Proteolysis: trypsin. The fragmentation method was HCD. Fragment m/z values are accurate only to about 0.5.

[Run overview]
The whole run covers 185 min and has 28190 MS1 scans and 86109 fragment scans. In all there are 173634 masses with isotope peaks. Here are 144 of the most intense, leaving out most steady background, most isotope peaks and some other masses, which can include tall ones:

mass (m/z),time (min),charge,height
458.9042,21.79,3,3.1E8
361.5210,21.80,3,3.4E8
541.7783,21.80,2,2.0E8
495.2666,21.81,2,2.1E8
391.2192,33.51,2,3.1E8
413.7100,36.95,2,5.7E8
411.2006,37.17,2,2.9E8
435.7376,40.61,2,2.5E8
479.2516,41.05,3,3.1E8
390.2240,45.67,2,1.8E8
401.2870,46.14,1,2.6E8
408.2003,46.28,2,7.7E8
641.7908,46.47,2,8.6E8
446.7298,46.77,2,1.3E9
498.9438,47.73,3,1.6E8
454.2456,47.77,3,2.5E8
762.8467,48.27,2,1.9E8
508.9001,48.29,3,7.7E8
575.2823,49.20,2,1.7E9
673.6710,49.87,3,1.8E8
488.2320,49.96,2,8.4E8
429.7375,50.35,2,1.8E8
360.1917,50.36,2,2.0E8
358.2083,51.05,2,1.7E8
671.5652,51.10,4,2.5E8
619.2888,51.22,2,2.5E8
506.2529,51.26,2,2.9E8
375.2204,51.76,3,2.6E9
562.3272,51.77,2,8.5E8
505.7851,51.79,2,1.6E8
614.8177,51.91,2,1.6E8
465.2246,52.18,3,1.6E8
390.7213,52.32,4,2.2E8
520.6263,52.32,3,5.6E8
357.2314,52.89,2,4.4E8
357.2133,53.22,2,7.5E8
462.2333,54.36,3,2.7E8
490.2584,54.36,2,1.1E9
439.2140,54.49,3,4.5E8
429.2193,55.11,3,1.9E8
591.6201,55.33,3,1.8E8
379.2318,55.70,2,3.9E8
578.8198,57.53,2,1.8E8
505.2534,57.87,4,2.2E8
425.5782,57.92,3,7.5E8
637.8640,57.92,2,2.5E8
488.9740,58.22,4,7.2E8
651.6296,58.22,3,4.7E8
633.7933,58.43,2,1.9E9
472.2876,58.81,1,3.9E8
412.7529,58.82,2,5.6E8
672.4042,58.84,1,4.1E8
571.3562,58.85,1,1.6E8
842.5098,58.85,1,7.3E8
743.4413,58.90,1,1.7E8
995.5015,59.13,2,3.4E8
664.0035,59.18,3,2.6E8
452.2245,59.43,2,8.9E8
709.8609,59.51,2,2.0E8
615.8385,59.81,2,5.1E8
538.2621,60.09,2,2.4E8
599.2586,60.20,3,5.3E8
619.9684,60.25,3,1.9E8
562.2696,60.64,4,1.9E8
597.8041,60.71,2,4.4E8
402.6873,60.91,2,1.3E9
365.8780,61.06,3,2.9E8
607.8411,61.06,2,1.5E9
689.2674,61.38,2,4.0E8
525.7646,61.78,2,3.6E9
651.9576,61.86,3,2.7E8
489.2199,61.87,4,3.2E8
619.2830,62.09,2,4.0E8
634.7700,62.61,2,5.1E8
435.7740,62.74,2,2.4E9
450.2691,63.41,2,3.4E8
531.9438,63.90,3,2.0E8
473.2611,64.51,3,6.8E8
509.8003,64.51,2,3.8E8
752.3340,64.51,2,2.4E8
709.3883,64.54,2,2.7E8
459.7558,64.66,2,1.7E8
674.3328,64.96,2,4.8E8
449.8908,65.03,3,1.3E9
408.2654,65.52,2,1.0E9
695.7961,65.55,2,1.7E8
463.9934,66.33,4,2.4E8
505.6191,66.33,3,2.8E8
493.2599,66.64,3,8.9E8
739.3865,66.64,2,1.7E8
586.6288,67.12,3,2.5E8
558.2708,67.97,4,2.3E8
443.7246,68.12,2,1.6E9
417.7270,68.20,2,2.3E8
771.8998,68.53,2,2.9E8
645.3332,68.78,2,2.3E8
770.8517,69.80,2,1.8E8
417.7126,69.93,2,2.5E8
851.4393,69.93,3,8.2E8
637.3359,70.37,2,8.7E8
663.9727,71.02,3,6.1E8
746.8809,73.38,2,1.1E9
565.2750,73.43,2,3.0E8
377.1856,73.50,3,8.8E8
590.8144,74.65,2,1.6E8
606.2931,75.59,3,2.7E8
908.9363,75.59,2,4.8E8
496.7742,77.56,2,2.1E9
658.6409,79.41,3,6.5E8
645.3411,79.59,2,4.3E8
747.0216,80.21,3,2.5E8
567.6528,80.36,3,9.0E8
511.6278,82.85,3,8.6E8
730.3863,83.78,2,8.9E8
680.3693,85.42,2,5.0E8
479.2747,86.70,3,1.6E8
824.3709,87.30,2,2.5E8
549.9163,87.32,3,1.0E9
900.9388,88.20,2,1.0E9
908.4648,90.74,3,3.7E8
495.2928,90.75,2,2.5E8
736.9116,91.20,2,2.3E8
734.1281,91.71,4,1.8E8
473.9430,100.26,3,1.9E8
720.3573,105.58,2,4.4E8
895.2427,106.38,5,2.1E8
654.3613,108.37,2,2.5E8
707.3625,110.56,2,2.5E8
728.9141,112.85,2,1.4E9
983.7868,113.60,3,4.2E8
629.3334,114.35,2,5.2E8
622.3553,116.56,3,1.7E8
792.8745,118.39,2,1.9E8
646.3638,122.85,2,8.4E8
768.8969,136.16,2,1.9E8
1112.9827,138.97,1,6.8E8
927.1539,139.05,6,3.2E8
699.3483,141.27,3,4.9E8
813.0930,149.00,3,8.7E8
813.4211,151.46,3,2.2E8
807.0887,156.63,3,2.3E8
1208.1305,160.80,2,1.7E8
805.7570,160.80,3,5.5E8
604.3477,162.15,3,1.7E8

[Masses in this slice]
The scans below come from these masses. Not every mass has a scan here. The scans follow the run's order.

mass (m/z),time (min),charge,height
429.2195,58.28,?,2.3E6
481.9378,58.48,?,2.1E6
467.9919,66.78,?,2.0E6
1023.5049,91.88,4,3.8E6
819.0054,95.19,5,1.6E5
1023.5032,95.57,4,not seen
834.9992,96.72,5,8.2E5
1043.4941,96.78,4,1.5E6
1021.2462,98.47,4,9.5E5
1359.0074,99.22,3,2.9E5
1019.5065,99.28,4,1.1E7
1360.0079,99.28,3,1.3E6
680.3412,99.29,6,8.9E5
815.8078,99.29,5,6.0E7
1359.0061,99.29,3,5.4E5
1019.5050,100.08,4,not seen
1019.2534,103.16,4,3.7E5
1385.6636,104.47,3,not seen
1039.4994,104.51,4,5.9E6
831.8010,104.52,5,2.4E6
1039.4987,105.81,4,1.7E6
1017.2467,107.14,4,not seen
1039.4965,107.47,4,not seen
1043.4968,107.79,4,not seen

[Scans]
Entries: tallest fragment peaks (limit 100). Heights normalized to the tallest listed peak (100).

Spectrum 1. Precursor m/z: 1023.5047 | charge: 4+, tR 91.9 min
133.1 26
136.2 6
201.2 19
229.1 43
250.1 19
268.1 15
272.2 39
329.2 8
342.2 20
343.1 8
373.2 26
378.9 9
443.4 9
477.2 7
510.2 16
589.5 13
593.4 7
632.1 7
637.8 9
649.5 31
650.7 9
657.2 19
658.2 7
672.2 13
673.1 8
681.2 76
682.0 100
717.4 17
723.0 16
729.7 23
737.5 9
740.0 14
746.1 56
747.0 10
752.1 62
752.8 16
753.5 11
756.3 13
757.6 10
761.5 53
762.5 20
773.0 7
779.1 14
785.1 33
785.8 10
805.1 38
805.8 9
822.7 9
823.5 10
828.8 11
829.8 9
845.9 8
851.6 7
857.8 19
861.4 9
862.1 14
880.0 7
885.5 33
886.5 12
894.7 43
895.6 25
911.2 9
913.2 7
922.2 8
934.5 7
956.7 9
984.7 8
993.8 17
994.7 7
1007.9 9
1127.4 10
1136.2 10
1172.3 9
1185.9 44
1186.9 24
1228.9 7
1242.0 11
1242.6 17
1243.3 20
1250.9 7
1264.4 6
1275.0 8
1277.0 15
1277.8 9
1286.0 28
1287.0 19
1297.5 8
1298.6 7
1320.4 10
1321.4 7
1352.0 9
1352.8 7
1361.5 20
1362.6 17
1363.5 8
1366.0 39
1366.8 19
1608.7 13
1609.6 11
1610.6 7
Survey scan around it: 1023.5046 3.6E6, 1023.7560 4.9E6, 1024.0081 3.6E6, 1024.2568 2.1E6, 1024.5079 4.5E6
Interpreted peaks: y2 +PR (272.2); y3 +T (373.2); y5 +M[Oxidation]H (657.2); y5^2 (329.2); y6 +V (756.3); y7 +E (885.5); y7^2 (443.4); y10 +SYE (1264.4); y11 +P (1361.5); y11^2 (681.2); y12^2 +C[Carbamidomethyl] (761.5); y13 +S (1608.7); y13^2 (805.1); y14^2 +L (861.4); y34^3 (1250.9); b2 +EV (229.1); b3 +L (342.2); b13^2 (717.4); b17^2 (894.7); b19^2 +PT (993.8); b22^2 +PTS (1136.2); b23^2 +V (1185.9); b24^2 +L (1242.6); b25^2 +S (1286.0); b25^3 (857.8); b26^2 +C[Carbamidomethyl] (1366.0); b19-H2O^2 (984.7); a2 (201.2); y4 or b5 (510.2); imm. Y (136.2); y5 M+1 (658.2); y7 M+1 (886.5); y11 M+1 (1362.6); y13 M+1 (1609.6)
Rank 1: EVLPASPRPDQSRPTGVPTPTSVLSC[Carbamidomethyl]PSYEEVM[Oxidation]HTPR [99%]

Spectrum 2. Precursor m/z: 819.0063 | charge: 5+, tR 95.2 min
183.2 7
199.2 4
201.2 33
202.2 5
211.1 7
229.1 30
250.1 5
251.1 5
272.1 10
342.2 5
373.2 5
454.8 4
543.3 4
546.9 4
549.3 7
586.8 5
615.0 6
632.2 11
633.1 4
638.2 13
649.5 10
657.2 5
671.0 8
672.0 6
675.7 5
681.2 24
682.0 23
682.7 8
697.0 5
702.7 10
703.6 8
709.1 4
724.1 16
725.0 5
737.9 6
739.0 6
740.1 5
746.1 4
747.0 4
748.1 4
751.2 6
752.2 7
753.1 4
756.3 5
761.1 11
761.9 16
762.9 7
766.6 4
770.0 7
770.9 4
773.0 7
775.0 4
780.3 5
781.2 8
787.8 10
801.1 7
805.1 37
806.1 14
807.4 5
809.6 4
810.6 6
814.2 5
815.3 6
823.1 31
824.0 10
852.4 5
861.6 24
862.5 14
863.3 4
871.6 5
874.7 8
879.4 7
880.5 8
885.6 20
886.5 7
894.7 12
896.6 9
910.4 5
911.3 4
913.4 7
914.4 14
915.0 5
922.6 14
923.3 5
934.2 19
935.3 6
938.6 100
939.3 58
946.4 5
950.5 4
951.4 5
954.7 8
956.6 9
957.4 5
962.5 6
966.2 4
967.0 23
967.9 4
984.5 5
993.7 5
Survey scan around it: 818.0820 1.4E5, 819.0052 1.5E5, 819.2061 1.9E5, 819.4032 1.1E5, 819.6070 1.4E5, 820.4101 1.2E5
Same neutral mass as scan 1, at another charge, but 3 min later. The peaks in common include scan 1's y2, y3, y5, y6, y7, y11^2, y13^2 and y14^2.
Interpreted peaks: y2 +PR (272.1); y3 +T (373.2); y5 +M[Oxidation]H (657.2); y6 +V (756.3); y7 +E (885.6); y11^2 (681.2); y13^2 +SC[Carbamidomethyl] (805.1); y14^2 +L (861.6); y18^3 (702.7); y25^3 (939.3); b2 +EV (229.1); b3 +L (342.2); b17^2 (894.7); b18-H2O^2 (934.2); a2 (201.2); y7 M+1 (886.5)
Rank 1: EVLPASPRPDQSRPTGVPTPTSVLSC[Carbamidomethyl]PSYEEVM[Oxidation]HTPR [98%]

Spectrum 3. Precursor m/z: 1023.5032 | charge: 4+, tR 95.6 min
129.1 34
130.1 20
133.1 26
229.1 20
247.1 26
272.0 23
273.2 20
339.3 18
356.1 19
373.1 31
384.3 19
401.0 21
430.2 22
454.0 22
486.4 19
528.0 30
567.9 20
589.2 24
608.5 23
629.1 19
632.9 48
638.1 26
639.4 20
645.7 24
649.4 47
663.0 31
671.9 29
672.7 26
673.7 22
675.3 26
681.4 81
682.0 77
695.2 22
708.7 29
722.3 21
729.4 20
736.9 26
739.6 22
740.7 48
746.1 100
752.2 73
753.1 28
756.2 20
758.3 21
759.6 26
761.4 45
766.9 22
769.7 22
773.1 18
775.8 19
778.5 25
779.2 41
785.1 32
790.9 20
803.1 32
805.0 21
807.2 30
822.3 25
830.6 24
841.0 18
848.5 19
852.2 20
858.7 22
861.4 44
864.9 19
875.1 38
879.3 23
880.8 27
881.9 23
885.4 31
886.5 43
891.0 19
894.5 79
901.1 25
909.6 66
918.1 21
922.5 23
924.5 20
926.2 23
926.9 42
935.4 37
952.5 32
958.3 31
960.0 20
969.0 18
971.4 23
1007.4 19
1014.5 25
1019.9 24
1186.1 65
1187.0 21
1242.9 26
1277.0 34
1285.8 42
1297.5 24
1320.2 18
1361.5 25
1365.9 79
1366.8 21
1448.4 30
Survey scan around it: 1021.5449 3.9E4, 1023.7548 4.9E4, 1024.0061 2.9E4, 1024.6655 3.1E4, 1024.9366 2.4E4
Same precursor as scan 1, but 4 min later. The peaks in common include scan 1's y3, y6, y7, y11, y11^2, y12^2, y13^2 and y14^2.
Interpreted peaks: y2 +PR (272.0); y3 +T (373.1); y6 +VM[Oxidation]H (756.2); y7 +E (885.4); y8 +E (1014.5); y9^2 +Y (589.2); y10^2 +S (632.9); y11 +P (1361.5); y11^2 (681.4); y12^2 +C[Carbamidomethyl] (761.4); y13^2 +S (805.0); y14^2 +L (861.4); b2 +EV (229.1); b17^2 (894.5); b19^3 +PT (663.0); b23^2 (1186.1); b25^2 +LS (1285.8); b26^2 +C[Carbamidomethyl] (1365.9); b12^2 or y5-H2O (639.4)
Rank 1: EVLPASPRPDQSRPTGVPTPTSVLSC[Carbamidomethyl]PSYEEVM[Oxidation]HTPR [99%]

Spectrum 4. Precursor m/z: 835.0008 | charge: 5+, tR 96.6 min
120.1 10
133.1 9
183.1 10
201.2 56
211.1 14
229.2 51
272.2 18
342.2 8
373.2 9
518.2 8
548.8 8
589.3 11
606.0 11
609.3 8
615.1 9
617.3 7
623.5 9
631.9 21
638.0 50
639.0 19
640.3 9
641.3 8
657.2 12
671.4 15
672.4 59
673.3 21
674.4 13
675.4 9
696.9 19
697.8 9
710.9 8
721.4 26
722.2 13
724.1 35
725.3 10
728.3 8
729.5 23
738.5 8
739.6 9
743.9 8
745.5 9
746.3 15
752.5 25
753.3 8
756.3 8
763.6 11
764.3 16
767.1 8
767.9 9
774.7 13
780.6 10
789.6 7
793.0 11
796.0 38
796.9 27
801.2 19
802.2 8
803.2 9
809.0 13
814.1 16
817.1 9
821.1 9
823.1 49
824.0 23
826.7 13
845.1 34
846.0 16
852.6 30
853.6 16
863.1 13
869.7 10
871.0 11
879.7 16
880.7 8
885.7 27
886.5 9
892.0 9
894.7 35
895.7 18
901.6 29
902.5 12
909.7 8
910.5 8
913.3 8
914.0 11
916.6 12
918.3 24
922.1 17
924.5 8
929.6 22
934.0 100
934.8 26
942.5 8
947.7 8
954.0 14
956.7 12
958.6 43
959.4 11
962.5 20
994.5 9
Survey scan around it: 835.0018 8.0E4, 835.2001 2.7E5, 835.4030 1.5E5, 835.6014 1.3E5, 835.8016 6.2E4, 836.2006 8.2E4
Relative to scan 2, the neutral mass is about 79.97 Da heavier. Shared peaks include that scan's b2, b3, b17^2, y2, y3, y5 and y6.
Interpreted peaks: y2 +PR (272.2); y3 +T (373.2); y5 +M[Oxidation]H (657.2); y6 +V (756.3); b2 +EV (229.2); b3 +L (342.2); b17^2 (894.7); y6-H2O (738.5); y11-H3PO4^2 (672.4); b18-H2O^2 (934.0); a2 (201.2); b16^2 or y13^2 (845.1)
Rank 1: EVLPASPRPDQSRPTGVPTPTSVLSC[Carbamidomethyl]PS[Phospho]YEEVM[Oxidation]HTPR [75%]; EVLPASPRPDQSRPTGVPTPTSVLSC[Carbamidomethyl]PSY[Phospho]EEVM[Oxidation]HTPR [20%]

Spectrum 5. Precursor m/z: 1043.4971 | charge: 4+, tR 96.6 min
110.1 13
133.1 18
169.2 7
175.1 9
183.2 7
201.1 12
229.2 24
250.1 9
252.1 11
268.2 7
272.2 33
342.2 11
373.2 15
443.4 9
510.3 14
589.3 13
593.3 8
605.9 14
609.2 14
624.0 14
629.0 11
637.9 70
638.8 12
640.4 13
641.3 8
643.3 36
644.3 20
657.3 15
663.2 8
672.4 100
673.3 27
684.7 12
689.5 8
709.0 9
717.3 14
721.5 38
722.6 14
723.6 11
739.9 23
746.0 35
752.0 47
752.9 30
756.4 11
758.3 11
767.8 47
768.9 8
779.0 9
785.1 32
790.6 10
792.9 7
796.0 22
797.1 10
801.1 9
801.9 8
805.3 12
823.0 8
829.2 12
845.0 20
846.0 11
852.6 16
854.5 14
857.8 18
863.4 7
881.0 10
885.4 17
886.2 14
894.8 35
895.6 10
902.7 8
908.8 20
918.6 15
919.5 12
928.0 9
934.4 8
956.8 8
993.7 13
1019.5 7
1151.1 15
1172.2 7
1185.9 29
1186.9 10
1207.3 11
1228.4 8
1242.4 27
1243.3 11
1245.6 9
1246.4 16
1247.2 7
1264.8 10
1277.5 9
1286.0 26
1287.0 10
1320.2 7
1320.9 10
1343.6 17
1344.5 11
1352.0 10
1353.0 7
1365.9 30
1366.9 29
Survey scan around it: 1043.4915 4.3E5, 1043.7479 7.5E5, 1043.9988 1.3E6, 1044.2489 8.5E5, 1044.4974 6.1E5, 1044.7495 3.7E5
Against scan 2, the neutral mass is about 79.96 Da heavier. Shared peaks include scan 2's b2, b3, b17^2, y2, y3, y5, y6 and y7. Moved by the same mass, divided by the ion's charge: that scan's y11^2 to 721.5.
Interpreted peaks: y1 +R (175.1); y2 +P (272.2); y3 +T (373.2); y5 +M[Oxidation]H (657.3); y6 +V (756.4); y7 +E (885.4); y7^2 (443.4); y9^2 +YE (589.3); y11^2 +PS[Phospho] (721.5); b2 +EV (229.2); b3 +L (342.2); b17^2 (894.8); b19^2 +PT (993.7); b23^2 (1185.9); b25^2 +LS (1286.0); b26^2 +C[Carbamidomethyl] (1365.9); b32^3 (1172.2); y11-H3PO4 (1343.6); y11-H3PO4^2 (672.4); a2 (201.1); y4 or b5 (510.3); b16^2 or y13^2 (845.0); b24^2 or y21^2 (1242.4); y24-H3PO4^2 or y23^2 (1320.9); imm. H (110.1)
Rank 1: EVLPASPRPDQSRPTGVPTPTSVLSC[Carbamidomethyl]PS[Phospho]YEEVM[Oxidation]HTPR [90%]

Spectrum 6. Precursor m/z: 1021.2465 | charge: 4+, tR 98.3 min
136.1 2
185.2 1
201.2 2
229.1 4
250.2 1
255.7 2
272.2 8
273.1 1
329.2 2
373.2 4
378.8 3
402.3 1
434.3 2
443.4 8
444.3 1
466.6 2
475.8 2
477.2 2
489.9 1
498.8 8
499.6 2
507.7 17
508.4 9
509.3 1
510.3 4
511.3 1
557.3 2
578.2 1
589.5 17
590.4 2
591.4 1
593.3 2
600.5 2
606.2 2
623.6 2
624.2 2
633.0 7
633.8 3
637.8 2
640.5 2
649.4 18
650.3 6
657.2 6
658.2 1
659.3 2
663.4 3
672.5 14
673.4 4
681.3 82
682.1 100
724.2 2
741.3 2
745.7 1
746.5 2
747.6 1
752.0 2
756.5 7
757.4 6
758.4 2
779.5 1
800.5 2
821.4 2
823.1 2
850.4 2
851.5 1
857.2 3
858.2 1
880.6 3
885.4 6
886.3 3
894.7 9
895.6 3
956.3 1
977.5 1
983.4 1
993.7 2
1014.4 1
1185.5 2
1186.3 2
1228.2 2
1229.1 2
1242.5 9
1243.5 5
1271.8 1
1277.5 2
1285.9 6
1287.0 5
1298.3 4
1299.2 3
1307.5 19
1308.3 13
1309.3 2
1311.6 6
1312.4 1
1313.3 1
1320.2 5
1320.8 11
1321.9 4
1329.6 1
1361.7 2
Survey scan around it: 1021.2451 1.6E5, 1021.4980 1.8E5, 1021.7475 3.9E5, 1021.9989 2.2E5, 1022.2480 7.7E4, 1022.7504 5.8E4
Compared with scan 3, the neutral mass is about 9.03 Da lighter. Recurring here: that scan's y2, y3, y6, y7, y9^2, y10^2, y11 and y11^2. Shifted by that mass, divided by the ion's charge: scan 3's y13^2 to 800.5.
Interpreted peaks: y2 +PR (272.2); y3 +T (373.2); y5 +M[Oxidation]H (657.2); y5^2 (329.2); y6 +V (756.5); y6^2 (378.8); y7 +E (885.4); y7^2 (443.4); y8^2 +E (507.7); y9^2 +Y (589.5); y10^2 +S (633.0); y11 +P (1361.7); y11^2 (681.3); y13^2 +SC[Trioxidation] (800.5); b2 +EV (229.1); b17^2 (894.7); b24^2 (1242.5); b25^2 +S (1285.9); y11-H2O^2 (672.5); a2 (201.2); y5 M+1 (658.2); y7 M+1 (886.3)
Rank 1: EVLPASPRPDQSRPTGVPTPTSVLSC[Trioxidation]PSYEEVM[Oxidation]HTPR [85%]; something unlisted [15%]

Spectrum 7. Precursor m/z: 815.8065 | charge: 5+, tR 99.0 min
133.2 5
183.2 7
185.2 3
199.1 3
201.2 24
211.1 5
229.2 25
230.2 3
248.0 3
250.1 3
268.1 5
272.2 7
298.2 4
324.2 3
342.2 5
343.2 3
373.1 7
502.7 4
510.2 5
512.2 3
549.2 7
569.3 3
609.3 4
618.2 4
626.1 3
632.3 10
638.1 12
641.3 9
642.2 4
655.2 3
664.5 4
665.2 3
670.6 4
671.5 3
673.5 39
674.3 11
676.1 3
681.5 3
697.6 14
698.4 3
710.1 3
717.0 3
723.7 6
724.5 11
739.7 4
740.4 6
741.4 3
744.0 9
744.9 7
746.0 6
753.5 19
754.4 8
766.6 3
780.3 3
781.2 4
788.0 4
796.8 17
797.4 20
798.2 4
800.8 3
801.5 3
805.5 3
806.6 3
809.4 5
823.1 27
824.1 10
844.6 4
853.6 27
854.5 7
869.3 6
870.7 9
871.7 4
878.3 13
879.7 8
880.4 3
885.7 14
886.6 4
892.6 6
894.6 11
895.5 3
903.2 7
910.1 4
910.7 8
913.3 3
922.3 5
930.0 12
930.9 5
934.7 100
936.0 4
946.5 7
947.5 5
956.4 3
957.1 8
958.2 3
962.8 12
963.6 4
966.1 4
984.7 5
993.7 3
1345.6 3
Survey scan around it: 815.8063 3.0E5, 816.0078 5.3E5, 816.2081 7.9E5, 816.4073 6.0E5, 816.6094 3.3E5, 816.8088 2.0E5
Compared with scan 3, the neutral mass is about 15.99 Da lighter. Recurring here: that scan's b2, b17^2, y2 and y3. Shifted by that mass, divided by the ion's charge: scan 3's y6 to 740.4, y7 to 869.3, y11 to 1345.6, y11^2 to 673.5, y12^2 to 753.5.
Interpreted peaks: y2 +PR (272.2); y3 +T (373.1); y5 +MH (641.3); y6 +V (740.4); y7 +E (869.3); y11 (1345.6); y11^2 (673.5); y12^2 +C[Carbamidomethyl] (753.5); y14^2 +LS (853.6); y18^3 (697.6); y26^3 (962.8); b2 +EV (229.2); b3 +L (342.2); b17^2 (894.6); b19^2 +PT (993.7); b3-H2O (324.2); b17-H2O^2 (885.7); a2 (201.2); y21^3 or y13^2 (796.8); y5 M+1 (642.2); y6 M+1 (741.4)
Rank 1: EVLPASPRPDQSRPTGVPTPTSVLSC[Carbamidomethyl]PSYEEVMHTPR [99%]

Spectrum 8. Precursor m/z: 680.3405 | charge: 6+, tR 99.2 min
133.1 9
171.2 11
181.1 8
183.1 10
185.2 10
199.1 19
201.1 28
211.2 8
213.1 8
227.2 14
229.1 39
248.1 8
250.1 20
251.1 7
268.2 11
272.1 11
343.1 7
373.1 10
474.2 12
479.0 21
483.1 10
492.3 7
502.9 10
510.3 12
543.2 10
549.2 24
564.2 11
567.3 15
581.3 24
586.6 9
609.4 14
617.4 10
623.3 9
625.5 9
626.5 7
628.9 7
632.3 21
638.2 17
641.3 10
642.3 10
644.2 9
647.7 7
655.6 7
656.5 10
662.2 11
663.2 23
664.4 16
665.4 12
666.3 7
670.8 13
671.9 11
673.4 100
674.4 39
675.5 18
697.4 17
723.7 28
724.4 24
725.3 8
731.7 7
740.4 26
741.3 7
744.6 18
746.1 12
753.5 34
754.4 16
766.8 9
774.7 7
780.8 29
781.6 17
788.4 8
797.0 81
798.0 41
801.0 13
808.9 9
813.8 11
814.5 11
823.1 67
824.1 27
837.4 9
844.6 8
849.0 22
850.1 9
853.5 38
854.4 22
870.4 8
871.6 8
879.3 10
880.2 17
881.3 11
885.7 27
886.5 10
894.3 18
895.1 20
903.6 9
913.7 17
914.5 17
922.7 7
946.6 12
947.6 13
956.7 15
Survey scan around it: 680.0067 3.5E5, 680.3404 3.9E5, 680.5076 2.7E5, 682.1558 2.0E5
Interpreted peaks: y2 +PR (272.1); y3 +T (373.1); y5 +MH (641.3); y6 +V (740.4); y11^2 (673.4); y12^2 +C[Carbamidomethyl] (753.5); y14^2 +LS (853.5); b2 +EV (229.1); b9 (947.6); a2 (201.1); y4 or b5 (510.3); y6 M+1 (741.3)
Rank 1: EVLPASPRPDQSRPTGVPTPTSVLSC[Carbamidomethyl]PSYEEVMHTPR as its M+2 isotope [98%]

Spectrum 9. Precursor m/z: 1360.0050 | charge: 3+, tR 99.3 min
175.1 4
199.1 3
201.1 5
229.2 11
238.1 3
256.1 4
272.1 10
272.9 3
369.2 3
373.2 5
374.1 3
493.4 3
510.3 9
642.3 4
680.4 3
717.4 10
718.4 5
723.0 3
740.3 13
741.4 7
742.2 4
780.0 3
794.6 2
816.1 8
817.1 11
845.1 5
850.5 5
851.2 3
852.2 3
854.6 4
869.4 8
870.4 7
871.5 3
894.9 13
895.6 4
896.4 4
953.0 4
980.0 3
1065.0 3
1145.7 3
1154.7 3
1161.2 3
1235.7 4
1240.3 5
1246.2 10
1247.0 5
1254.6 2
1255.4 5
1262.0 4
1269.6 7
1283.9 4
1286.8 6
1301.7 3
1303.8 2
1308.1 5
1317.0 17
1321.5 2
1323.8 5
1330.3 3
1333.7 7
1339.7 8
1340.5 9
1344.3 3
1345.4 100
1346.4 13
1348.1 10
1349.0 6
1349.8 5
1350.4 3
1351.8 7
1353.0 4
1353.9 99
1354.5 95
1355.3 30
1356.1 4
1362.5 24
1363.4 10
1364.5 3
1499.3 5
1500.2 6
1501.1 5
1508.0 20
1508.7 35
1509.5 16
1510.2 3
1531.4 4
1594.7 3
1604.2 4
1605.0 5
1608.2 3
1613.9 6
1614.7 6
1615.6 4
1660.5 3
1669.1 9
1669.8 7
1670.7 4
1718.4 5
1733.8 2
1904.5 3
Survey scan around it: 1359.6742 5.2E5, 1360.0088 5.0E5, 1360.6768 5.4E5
Interpreted peaks: y1 +R (175.1); y2 +P (272.1); y3 +T (373.2); y6 +VMH (740.3); y7 +E (869.4); y11 (1345.4); y24^2 (1321.5); y27^2 +Q[Deamidated]SR (1508.0); y29^2 +PD (1613.9); b2 +EV (229.2); b8 (850.5); b15^2 (817.1); b17^2 +GV (894.9); b31^2 (1669.1); b32^2 +V (1718.4); a2 (201.1); y4 or b5 (510.3); y6 M+1 (741.4); y11 M+1 (1346.4)
Rank 1: EVLPASPRPDQ[Deamidated]SRPTGVPTPTSVLSC[Carbamidomethyl]PSYEEVMHTPR as its M+2 isotope [80%]; EVLPASPRPDQSRPTGVPTPTSVLSC[Carbamidomethyl]PSYEEVMHTPR as its M+3 isotope [5%]

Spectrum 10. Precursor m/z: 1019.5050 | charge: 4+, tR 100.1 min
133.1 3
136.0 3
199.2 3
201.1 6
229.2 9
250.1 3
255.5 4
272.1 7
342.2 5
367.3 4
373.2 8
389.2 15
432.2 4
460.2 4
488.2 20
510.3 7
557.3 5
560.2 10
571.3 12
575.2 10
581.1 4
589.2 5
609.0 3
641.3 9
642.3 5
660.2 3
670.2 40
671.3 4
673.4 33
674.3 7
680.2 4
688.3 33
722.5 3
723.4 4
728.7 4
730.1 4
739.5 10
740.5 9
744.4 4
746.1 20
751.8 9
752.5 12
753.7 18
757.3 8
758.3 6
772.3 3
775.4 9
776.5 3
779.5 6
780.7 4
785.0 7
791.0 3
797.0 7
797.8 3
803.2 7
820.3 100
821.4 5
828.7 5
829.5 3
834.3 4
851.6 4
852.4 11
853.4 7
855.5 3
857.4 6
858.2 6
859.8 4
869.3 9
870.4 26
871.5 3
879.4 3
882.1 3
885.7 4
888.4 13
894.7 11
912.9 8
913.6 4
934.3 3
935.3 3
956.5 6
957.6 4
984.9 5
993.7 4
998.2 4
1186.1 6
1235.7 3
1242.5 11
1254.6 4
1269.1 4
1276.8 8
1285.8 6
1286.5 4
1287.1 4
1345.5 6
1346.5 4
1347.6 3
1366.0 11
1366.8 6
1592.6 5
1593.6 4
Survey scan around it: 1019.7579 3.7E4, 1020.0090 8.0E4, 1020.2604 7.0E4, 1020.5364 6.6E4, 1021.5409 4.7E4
Same neutral mass as scan 7, at another charge. Recurring here: that scan's b19^2, y2, y3, y5, y7, y11, y11^2 and y12^2.
Interpreted peaks: y2 +PR (272.1); y3 +T (373.2); y5 +MH (641.3); y7 +EV (869.3); y11 (1345.5); y11^2 (673.4); y12^2 +C[Carbamidomethyl] (753.7); y13 +S (1592.6); b2 +EV (229.2); b3 +L (342.2); b17^2 (894.7); b19^2 +PT (993.7); b24^2 (1242.5); b25^2 +S (1285.8); b26^2 +C[Carbamidomethyl] (1366.0); y7-NH3 (852.4); a2 (201.1); imm. Y (136.0); y5 M+1 (642.3); y11 M+1 (1346.5); y13 M+1 (1593.6)
Rank 1: EVLPASPRPDQSRPTGVPTPTSVLSC[Carbamidomethyl]PSYEEVMHTPR [99%]

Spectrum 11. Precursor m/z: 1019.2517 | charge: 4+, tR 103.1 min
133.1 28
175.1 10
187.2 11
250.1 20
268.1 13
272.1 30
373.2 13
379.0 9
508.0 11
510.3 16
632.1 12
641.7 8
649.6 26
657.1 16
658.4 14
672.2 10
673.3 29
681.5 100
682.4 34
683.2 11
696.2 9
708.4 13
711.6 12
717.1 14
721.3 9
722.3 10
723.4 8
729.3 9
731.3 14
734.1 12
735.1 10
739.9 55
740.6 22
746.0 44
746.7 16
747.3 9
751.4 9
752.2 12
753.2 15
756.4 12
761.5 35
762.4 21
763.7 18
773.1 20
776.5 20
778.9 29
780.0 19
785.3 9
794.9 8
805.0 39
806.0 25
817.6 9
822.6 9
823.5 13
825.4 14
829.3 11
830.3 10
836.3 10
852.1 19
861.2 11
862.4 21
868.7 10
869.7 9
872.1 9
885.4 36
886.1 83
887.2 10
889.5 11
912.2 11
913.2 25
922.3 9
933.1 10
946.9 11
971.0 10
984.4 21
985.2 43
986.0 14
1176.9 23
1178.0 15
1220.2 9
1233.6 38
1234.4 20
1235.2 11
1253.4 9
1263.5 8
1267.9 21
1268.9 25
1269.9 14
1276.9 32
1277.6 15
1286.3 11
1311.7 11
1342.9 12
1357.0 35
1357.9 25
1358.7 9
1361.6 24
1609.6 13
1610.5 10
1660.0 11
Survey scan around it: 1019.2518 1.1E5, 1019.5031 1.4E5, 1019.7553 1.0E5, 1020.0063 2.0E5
Interpreted peaks: none made
Rank 1: unknown

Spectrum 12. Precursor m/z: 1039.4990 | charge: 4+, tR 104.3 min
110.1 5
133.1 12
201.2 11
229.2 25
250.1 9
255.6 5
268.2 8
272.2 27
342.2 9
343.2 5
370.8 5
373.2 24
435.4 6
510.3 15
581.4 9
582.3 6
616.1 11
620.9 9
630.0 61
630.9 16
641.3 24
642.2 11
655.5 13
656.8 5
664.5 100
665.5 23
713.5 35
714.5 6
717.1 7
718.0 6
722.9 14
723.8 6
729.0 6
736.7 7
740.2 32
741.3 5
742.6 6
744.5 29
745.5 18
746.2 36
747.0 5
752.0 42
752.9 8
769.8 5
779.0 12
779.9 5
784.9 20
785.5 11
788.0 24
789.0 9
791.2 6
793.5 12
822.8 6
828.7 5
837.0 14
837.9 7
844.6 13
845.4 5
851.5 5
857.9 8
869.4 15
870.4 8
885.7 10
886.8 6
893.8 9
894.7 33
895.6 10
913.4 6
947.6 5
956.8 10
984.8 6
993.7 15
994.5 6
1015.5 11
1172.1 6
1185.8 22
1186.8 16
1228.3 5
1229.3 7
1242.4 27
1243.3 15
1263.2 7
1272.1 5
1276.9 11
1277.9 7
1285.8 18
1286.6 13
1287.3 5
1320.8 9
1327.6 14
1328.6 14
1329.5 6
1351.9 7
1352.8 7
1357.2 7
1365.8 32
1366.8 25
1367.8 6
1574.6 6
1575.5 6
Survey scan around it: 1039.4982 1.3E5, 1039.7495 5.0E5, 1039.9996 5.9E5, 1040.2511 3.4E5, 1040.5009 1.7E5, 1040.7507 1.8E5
Against scan 5, the neutral mass is about 15.99 Da lighter. Shared peaks include that scan's b3, b17^2, b19^2, b23^2, b25^2, b26^2, y2 and y3. Shifted by that mass, divided by the ion's charge: that scan's y5 to 641.3, y6 to 740.2, y7 to 869.4, y9^2 to 581.4, y11^2 to 713.5.
Interpreted peaks: y2 +PR (272.2); y3 +T (373.2); y5 +MH (641.3); y6 +V (740.2); y6^2 (370.8); y7 +E (869.4); y9^2 +YE (581.4); y10 +S[Phospho] (1328.6); y11^2 +P (713.5); y12^2 +C[Carbamidomethyl] (793.5); y13^2 +S (837.0); b2 +EV (229.2); b3 +L (342.2); b9 (947.6); b17^2 (894.7); b19^2 +PT (993.7); b23^2 (1185.8); b24^2 +L (1242.4); b25^2 +S (1285.8); b26^2 +C[Carbamidomethyl] (1365.8); y10-H3PO4^2 (616.1); y11-H3PO4 (1327.6); y12-H3PO4^2 (744.5); y13-H3PO4 (1574.6); y13-H3PO4^2 (788.0); y4 or b5 (510.3); y11-H3PO4^2 or y10^2 (664.5); imm. H (110.1); y5 M+1 (642.2); y6 M+1 (741.3); y7 M+1 (870.4); y10 M+1 (1329.5); y13-H3PO4 M+1 (1575.5)
Rank 1: EVLPASPRPDQSRPTGVPTPTSVLSC[Carbamidomethyl]PS[Phospho]YEEVMHTPR [90%]; EVLPASPRPDQSRPTGVPTPTSVLSC[Carbamidomethyl]PSY[Phospho]EEVMHTPR [5%]

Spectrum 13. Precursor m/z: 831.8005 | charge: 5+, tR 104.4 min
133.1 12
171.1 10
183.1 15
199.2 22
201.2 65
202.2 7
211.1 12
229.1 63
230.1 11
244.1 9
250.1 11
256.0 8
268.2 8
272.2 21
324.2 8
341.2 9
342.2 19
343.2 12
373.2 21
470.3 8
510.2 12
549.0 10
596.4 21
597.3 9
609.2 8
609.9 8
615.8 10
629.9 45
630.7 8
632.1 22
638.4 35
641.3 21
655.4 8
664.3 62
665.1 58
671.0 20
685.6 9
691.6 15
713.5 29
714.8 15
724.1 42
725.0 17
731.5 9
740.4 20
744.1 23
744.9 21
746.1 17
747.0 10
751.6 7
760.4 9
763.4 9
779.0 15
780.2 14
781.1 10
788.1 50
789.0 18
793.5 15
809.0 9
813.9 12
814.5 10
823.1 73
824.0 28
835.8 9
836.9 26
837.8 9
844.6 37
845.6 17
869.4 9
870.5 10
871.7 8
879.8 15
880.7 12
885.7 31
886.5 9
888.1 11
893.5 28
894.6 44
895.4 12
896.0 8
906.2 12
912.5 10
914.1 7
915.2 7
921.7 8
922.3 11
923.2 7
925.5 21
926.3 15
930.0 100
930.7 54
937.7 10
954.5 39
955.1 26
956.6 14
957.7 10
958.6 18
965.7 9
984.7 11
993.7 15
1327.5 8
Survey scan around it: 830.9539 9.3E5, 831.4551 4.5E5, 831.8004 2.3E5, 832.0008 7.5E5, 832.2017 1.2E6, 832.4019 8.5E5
The same neutral mass as scan 12, in a different charge state and at about the same time. Shared peaks include scan 12's b19^2, y2, y3, y5, y6, y7, y11^2 and y12^2.
Interpreted peaks: y2 +PR (272.2); y3 +T (373.2); y5 +MH (641.3); y6 +V (740.4); y7 +E (869.4); y11^2 (713.5); y12^2 +C[Carbamidomethyl] (793.5); y18^3 (724.1); y21^3 +VPT (823.1); b2 +EV (229.1); b3 +L (342.2); b17^2 (894.6); b19^2 +PT (993.7); y11-H3PO4 (1327.5); y11-H3PO4^2 (664.3); y13-H3PO4^2 (788.1); y14-H3PO4^2 (844.6); b2-H2O (211.1); b3-H2O (324.2); b19-H2O^2 (984.7); a2 (201.2); y4 or b5 (510.2)
Rank 1: EVLPASPRPDQSRPTGVPTPTSVLSC[Carbamidomethyl]PS[Phospho]YEEVMHTPR [90%]

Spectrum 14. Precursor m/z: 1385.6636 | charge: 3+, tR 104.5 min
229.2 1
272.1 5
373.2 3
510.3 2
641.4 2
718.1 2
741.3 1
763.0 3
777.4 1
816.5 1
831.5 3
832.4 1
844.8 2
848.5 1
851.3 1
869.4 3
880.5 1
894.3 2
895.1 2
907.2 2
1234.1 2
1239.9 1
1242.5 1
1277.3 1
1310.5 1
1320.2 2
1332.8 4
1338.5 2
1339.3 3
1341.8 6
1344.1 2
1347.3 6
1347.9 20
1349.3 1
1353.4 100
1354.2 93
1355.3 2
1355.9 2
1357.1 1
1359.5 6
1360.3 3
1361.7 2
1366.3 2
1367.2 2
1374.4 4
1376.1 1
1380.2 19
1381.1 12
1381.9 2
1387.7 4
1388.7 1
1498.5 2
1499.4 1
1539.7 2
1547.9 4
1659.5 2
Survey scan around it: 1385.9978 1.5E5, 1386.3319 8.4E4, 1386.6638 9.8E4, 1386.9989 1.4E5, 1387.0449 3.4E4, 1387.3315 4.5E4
Interpreted peaks: y2 +PR (272.1); y3 +T (373.2); y7 (869.4); y27-H3PO4^2 (1498.5); precursor-H3PO4^3 (1353.4)
Rank 1: EVLPASPRPDQSRPTGVPTPTSVLSC[Carbamidomethyl]PS[Phospho]YEEVMHTPR [25%]; EVLPASPRPDQSRPTGVPTPTSVLS[Phospho]C[Carbamidomethyl]PSYEEVMHTPR [20%]; EVLPASPRPDQSRPTGVPTPTS[Phospho]VLSC[Carbamidomethyl]PSYEEVMHTPR [15%]; EVLPASPRPDQSRPTGVPT[Phospho]PTSVLSC[Carbamidomethyl]PSYEEVMHTPR [15%]; something unlisted [25%]

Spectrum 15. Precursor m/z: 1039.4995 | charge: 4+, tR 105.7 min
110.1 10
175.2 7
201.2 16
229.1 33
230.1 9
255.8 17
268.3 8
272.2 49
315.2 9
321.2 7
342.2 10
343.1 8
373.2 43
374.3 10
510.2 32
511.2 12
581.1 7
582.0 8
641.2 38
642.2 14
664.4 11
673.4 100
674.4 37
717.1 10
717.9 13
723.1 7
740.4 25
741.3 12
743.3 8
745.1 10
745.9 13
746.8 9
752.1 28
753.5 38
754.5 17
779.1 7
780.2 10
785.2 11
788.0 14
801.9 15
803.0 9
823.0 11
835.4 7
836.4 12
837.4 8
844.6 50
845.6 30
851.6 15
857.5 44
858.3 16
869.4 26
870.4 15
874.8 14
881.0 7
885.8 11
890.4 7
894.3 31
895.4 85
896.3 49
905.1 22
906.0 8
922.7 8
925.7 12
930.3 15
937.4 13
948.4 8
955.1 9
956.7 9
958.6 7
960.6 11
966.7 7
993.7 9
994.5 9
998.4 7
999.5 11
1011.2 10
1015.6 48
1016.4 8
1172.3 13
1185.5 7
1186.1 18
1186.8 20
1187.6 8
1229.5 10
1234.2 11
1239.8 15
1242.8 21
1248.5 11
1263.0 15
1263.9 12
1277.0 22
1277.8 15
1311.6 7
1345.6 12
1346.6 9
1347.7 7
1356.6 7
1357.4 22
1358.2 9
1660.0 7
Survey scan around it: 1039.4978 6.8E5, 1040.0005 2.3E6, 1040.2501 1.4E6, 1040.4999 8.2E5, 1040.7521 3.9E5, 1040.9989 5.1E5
The same precursor as scan 12. A modification may sit on another residue here, which would move the fragments between the two sites. The peaks in common include scan 12's b19^2, b23^2, y2, y3, y5, y6, y7 and y9^2.
Interpreted peaks: y1 +R (175.2); y2 +P (272.2); y3 +T (373.2); y4 +H (510.2); y5 +M (641.2); y5^2 (321.2); y6 +V (740.4); y7 +E (869.4); y8 +E (998.4); y9^2 +Y (581.1); y10 +S (1248.5); y11 +P (1345.6); y11^2 (673.4); y12^2 +C[Carbamidomethyl] (753.5); y21^2 (1234.2); y22^2 +G (1263.0); y33^3 (1239.8); b2 +EV (229.1); b3 +L (342.2); b19^2 (993.7); b23^2 (1186.1); y13-H3PO4^2 (788.0); b26-H3PO4^2 (1356.6); y4^2 or b5^2 (255.8); y14-H3PO4^2 or b16^2 (844.6); b17^2 or y15-H3PO4^2 (894.3); imm. H (110.1); y3 M+1 (374.3); y4 M+1 (511.2); y5 M+1 (642.2); y6 M+1 (741.3); y7 M+1 (870.4); y11 M+1 (1346.6)
Rank 1: EVLPASPRPDQSRPTGVPTPTSVLS[Phospho]C[Carbamidomethyl]PSYEEVMHTPR [75%]; EVLPASPRPDQSRPTGVPTPTS[Phospho]VLSC[Carbamidomethyl]PSYEEVMHTPR [15%]

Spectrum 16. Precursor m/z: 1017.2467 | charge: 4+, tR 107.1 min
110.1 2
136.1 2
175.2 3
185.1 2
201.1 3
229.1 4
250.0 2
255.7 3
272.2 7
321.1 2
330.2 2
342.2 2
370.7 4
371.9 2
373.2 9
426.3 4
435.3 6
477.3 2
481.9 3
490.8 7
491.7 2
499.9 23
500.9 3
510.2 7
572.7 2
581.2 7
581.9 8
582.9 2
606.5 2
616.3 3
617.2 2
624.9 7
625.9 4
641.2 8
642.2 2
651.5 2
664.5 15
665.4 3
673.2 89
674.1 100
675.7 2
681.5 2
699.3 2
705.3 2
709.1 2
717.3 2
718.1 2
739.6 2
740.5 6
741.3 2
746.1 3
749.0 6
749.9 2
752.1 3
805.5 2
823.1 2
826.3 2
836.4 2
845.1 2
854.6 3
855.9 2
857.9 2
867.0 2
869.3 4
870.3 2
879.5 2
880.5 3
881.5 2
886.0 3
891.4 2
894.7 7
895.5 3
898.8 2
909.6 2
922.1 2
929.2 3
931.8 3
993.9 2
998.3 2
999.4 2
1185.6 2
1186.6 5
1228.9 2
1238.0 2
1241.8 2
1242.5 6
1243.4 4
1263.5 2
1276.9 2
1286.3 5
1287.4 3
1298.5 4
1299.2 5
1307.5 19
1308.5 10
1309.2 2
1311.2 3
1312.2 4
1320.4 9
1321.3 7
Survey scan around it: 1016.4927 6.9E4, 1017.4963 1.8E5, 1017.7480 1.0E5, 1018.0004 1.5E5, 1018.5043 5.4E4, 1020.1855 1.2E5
Compared with scan 10, the neutral mass is about 9.03 Da lighter. The peaks in common include scan 10's b2, y2, y3, y5, y7 and y11^2.
Interpreted peaks: y1 +R (175.2); y2 +P (272.2); y3 +T (373.2); y5 +MH (641.2); y6 +V (740.5); y6^2 (370.7); y7 +E (869.3); y8 +E (998.3); y8^2 (499.9); y11^2 +PSY (673.2); b2 +EV (229.1); y11-H2O^2 (664.5); a2 (201.1); imm. Y (136.1); y5 M+1 (642.2); y6 M+1 (741.3); y7 M+1 (870.3)
Rank 1: EVLPASPRPDQSRPTGVPTPTSVLSC[Trioxidation]PSYEEVMHTPR [85%]; something unlisted [15%]

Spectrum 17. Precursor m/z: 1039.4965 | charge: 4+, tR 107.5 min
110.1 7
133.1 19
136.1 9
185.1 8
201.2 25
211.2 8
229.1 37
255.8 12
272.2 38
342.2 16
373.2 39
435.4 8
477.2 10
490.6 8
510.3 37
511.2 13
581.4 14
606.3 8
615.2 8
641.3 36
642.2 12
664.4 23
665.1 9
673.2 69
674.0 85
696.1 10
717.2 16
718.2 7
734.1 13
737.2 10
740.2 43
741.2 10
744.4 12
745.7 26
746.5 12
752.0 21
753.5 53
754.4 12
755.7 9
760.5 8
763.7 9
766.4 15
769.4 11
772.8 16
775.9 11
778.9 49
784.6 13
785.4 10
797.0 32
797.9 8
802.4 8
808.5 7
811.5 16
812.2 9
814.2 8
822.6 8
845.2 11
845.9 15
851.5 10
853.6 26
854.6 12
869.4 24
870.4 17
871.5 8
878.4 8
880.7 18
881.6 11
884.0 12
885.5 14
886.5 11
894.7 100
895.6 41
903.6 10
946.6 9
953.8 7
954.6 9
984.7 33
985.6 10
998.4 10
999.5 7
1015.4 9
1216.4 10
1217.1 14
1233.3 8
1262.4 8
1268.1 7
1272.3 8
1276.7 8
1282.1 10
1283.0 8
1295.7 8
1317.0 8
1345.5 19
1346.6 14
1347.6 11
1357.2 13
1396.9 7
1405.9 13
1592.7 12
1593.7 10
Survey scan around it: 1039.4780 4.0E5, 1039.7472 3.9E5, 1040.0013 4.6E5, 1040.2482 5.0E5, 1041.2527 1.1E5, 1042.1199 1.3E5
The same neutral mass as scan 13, at another charge, but 3 min later. A modification may sit on another residue here, which would move the fragments between the two sites. Shared peaks include that scan's b2, b3, y2, y3, y5, y6 and y7.
Interpreted peaks: y2 +PR (272.2); y3 +T (373.2); y5 +MH (641.3); y6 +V (740.2); y7 +E (869.4); y7^2 (435.4); y8 +E (998.4); y9^2 +Y (581.4); y11 +PS (1345.5); y11^2 (673.2); y12^2 +C[Carbamidomethyl] (753.5); y13 +S (1592.7); y16^2 +SVL (946.6); b2 +EV (229.1); b3 +L (342.2); b21^3 (755.7); b24^2 +SVL (1282.1); b26^2 +SC[Carbamidomethyl] (1405.9); b2-H2O (211.2); b19-H3PO4^2 (984.7); b24-H3PO4^2 (1233.3); b24-H3PO4^3 (822.6); b25-H3PO4^2 (1276.7); a2 (201.2); y4^2 or b5^2 (255.8); y4 or b5 (510.3); precursor-H3PO4^4 (1015.4); imm. H (110.1); imm. Y (136.1); y5 M+1 (642.2); y6 M+1 (741.2); y7 M+1 (870.4); y11 M+1 (1346.6); y13 M+1 (1593.7)
Rank 1: EVLPAS[Phospho]PRPDQSRPTGVPTPTSVLSC[Carbamidomethyl]PSYEEVMHTPR [55%]; EVLPASPRPDQSRPTGVPT[Phospho]PTSVLSC[Carbamidomethyl]PSYEEVMHTPR [25%]; EVLPASPRPDQSRPTGVPTPTS[Phospho]VLSC[Carbamidomethyl]PSYEEVMHTPR [5%]; something unlisted [15%]

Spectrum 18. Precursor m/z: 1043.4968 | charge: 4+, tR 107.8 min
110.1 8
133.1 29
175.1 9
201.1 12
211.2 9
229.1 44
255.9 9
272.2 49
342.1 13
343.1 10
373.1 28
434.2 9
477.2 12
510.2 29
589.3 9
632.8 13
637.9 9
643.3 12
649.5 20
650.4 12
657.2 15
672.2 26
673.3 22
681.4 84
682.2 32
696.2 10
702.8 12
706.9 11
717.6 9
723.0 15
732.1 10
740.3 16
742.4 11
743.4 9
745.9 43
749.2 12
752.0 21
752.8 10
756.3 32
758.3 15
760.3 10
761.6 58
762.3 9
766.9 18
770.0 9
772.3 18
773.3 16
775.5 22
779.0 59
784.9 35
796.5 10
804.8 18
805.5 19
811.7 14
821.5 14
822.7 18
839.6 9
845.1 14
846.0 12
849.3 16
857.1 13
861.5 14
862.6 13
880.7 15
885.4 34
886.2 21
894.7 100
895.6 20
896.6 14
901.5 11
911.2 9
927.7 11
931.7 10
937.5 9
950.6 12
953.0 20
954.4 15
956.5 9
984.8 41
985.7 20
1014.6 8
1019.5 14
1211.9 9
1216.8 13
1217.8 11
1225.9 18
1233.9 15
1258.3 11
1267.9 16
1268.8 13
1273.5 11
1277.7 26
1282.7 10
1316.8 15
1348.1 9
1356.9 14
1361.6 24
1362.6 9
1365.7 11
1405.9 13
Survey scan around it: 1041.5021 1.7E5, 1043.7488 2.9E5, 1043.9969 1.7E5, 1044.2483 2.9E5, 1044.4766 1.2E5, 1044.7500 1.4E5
Same precursor as scan 5, but 11 min later. A modification may sit on another residue here, which would move the fragments between the two sites. Shared peaks include scan 5's b17^2, y1, y2, y3, y5, y6, y7 and y9^2.
Interpreted peaks: y1 +R (175.1); y2 +P (272.2); y3 +T (373.1); y5 +M[Oxidation]H (657.2); y6 +V (756.3); y7 +E (885.4); y9^2 +YE (589.3); y10^2 +S (632.8); y11 +P (1361.6); y11^2 (681.4); y12^2 +C[Carbamidomethyl] (761.6); y13^2 +S (804.8); y14^2 +L (861.5); y16^2 +SV (954.4); b2 +EV (229.1); b3 +L (342.1); b12 (1277.7); b16^2 (845.1); b17^2 +V (894.7); b26^2 (1405.9); b19-H3PO4^2 (984.8); b26-H3PO4^2 (1356.9); a2 (201.1); y4 or b5 (510.2); imm. H (110.1); y7 M+1 (886.2); y11 M+1 (1362.6)
Rank 1: EVLPASPRPDQSRPTGVPT[Phospho]PTSVLSC[Carbamidomethyl]PSYEEVM[Oxidation]HTPR [65%]; EVLPASPRPDQSRPTGVPTPT[Phospho]SVLSC[Carbamidomethyl]PSYEEVM[Oxidation]HTPR [10%]; EVLPAS[Phospho]PRPDQSRPTGVPTPTSVLSC[Carbamidomethyl]PSYEEVM[Oxidation]HTPR [10%]; EVLPASPRPDQSRPTGVPTPTS[Phospho]VLSC[Carbamidomethyl]PSYEEVM[Oxidation]HTPR [5%]

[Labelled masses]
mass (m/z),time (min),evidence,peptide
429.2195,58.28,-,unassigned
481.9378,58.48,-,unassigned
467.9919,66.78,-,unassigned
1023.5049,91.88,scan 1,EVLPASPRPDQSRPTGVPTPTSVLSC[Carbamidomethyl]PSYEEVM[Oxidation]HTPR
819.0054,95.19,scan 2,EVLPASPRPDQSRPTGVPTPTSVLSC[Carbamidomethyl]PSYEEVM[Oxidation]HTPR
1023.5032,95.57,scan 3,EVLPASPRPDQSRPTGVPTPTSVLSC[Carbamidomethyl]PSYEEVM[Oxidation]HTPR
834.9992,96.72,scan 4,EVLPASPRPDQSRPTGVPTPTSVLSC[Carbamidomethyl]PS[Phospho]YEEVM[Oxidation]HTPR (site uncertain)
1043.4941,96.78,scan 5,EVLPASPRPDQSRPTGVPTPTSVLSC[Carbamidomethyl]PS[Phospho]YEEVM[Oxidation]HTPR
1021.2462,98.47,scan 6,EVLPASPRPDQSRPTGVPTPTSVLSC[Trioxidation]PSYEEVM[Oxidation]HTPR
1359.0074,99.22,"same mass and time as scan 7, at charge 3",EVLPASPRPDQSRPTGVPTPTSVLSC[Carbamidomethyl]PSYEEVMHTPR
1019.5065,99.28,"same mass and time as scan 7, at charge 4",EVLPASPRPDQSRPTGVPTPTSVLSC[Carbamidomethyl]PSYEEVMHTPR
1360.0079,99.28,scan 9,EVLPASPRPDQ[Deamidated]SRPTGVPTPTSVLSC[Carbamidomethyl]PSYEEVMHTPR as its M+2 isotope (uncertain)
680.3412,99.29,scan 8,EVLPASPRPDQSRPTGVPTPTSVLSC[Carbamidomethyl]PSYEEVMHTPR as its M+2 isotope
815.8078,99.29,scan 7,EVLPASPRPDQSRPTGVPTPTSVLSC[Carbamidomethyl]PSYEEVMHTPR
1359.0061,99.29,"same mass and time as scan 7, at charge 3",EVLPASPRPDQSRPTGVPTPTSVLSC[Carbamidomethyl]PSYEEVMHTPR
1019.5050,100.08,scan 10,EVLPASPRPDQSRPTGVPTPTSVLSC[Carbamidomethyl]PSYEEVMHTPR
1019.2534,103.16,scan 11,unassigned
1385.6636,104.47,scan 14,EVLPASPRPDQSRPTGVPTPTSVLSC[Carbamidomethyl]PS[Phospho]YEEVMHTPR (only a guess)
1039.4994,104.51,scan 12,EVLPASPRPDQSRPTGVPTPTSVLSC[Carbamidomethyl]PS[Phospho]YEEVMHTPR (site uncertain)
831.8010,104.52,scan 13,EVLPASPRPDQSRPTGVPTPTSVLSC[Carbamidomethyl]PS[Phospho]YEEVMHTPR
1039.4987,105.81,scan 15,EVLPASPRPDQSRPTGVPTPTSVLS[Phospho]C[Carbamidomethyl]PSYEEVMHTPR (site uncertain)
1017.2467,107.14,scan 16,EVLPASPRPDQSRPTGVPTPTSVLSC[Trioxidation]PSYEEVMHTPR
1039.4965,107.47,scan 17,EVLPAS[Phospho]PRPDQSRPTGVPTPTSVLSC[Carbamidomethyl]PSYEEVMHTPR (site uncertain)
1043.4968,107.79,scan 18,EVLPASPRPDQSRPTGVPT[Phospho]PTSVLSC[Carbamidomethyl]PSYEEVM[Oxidation]HTPR (site uncertain)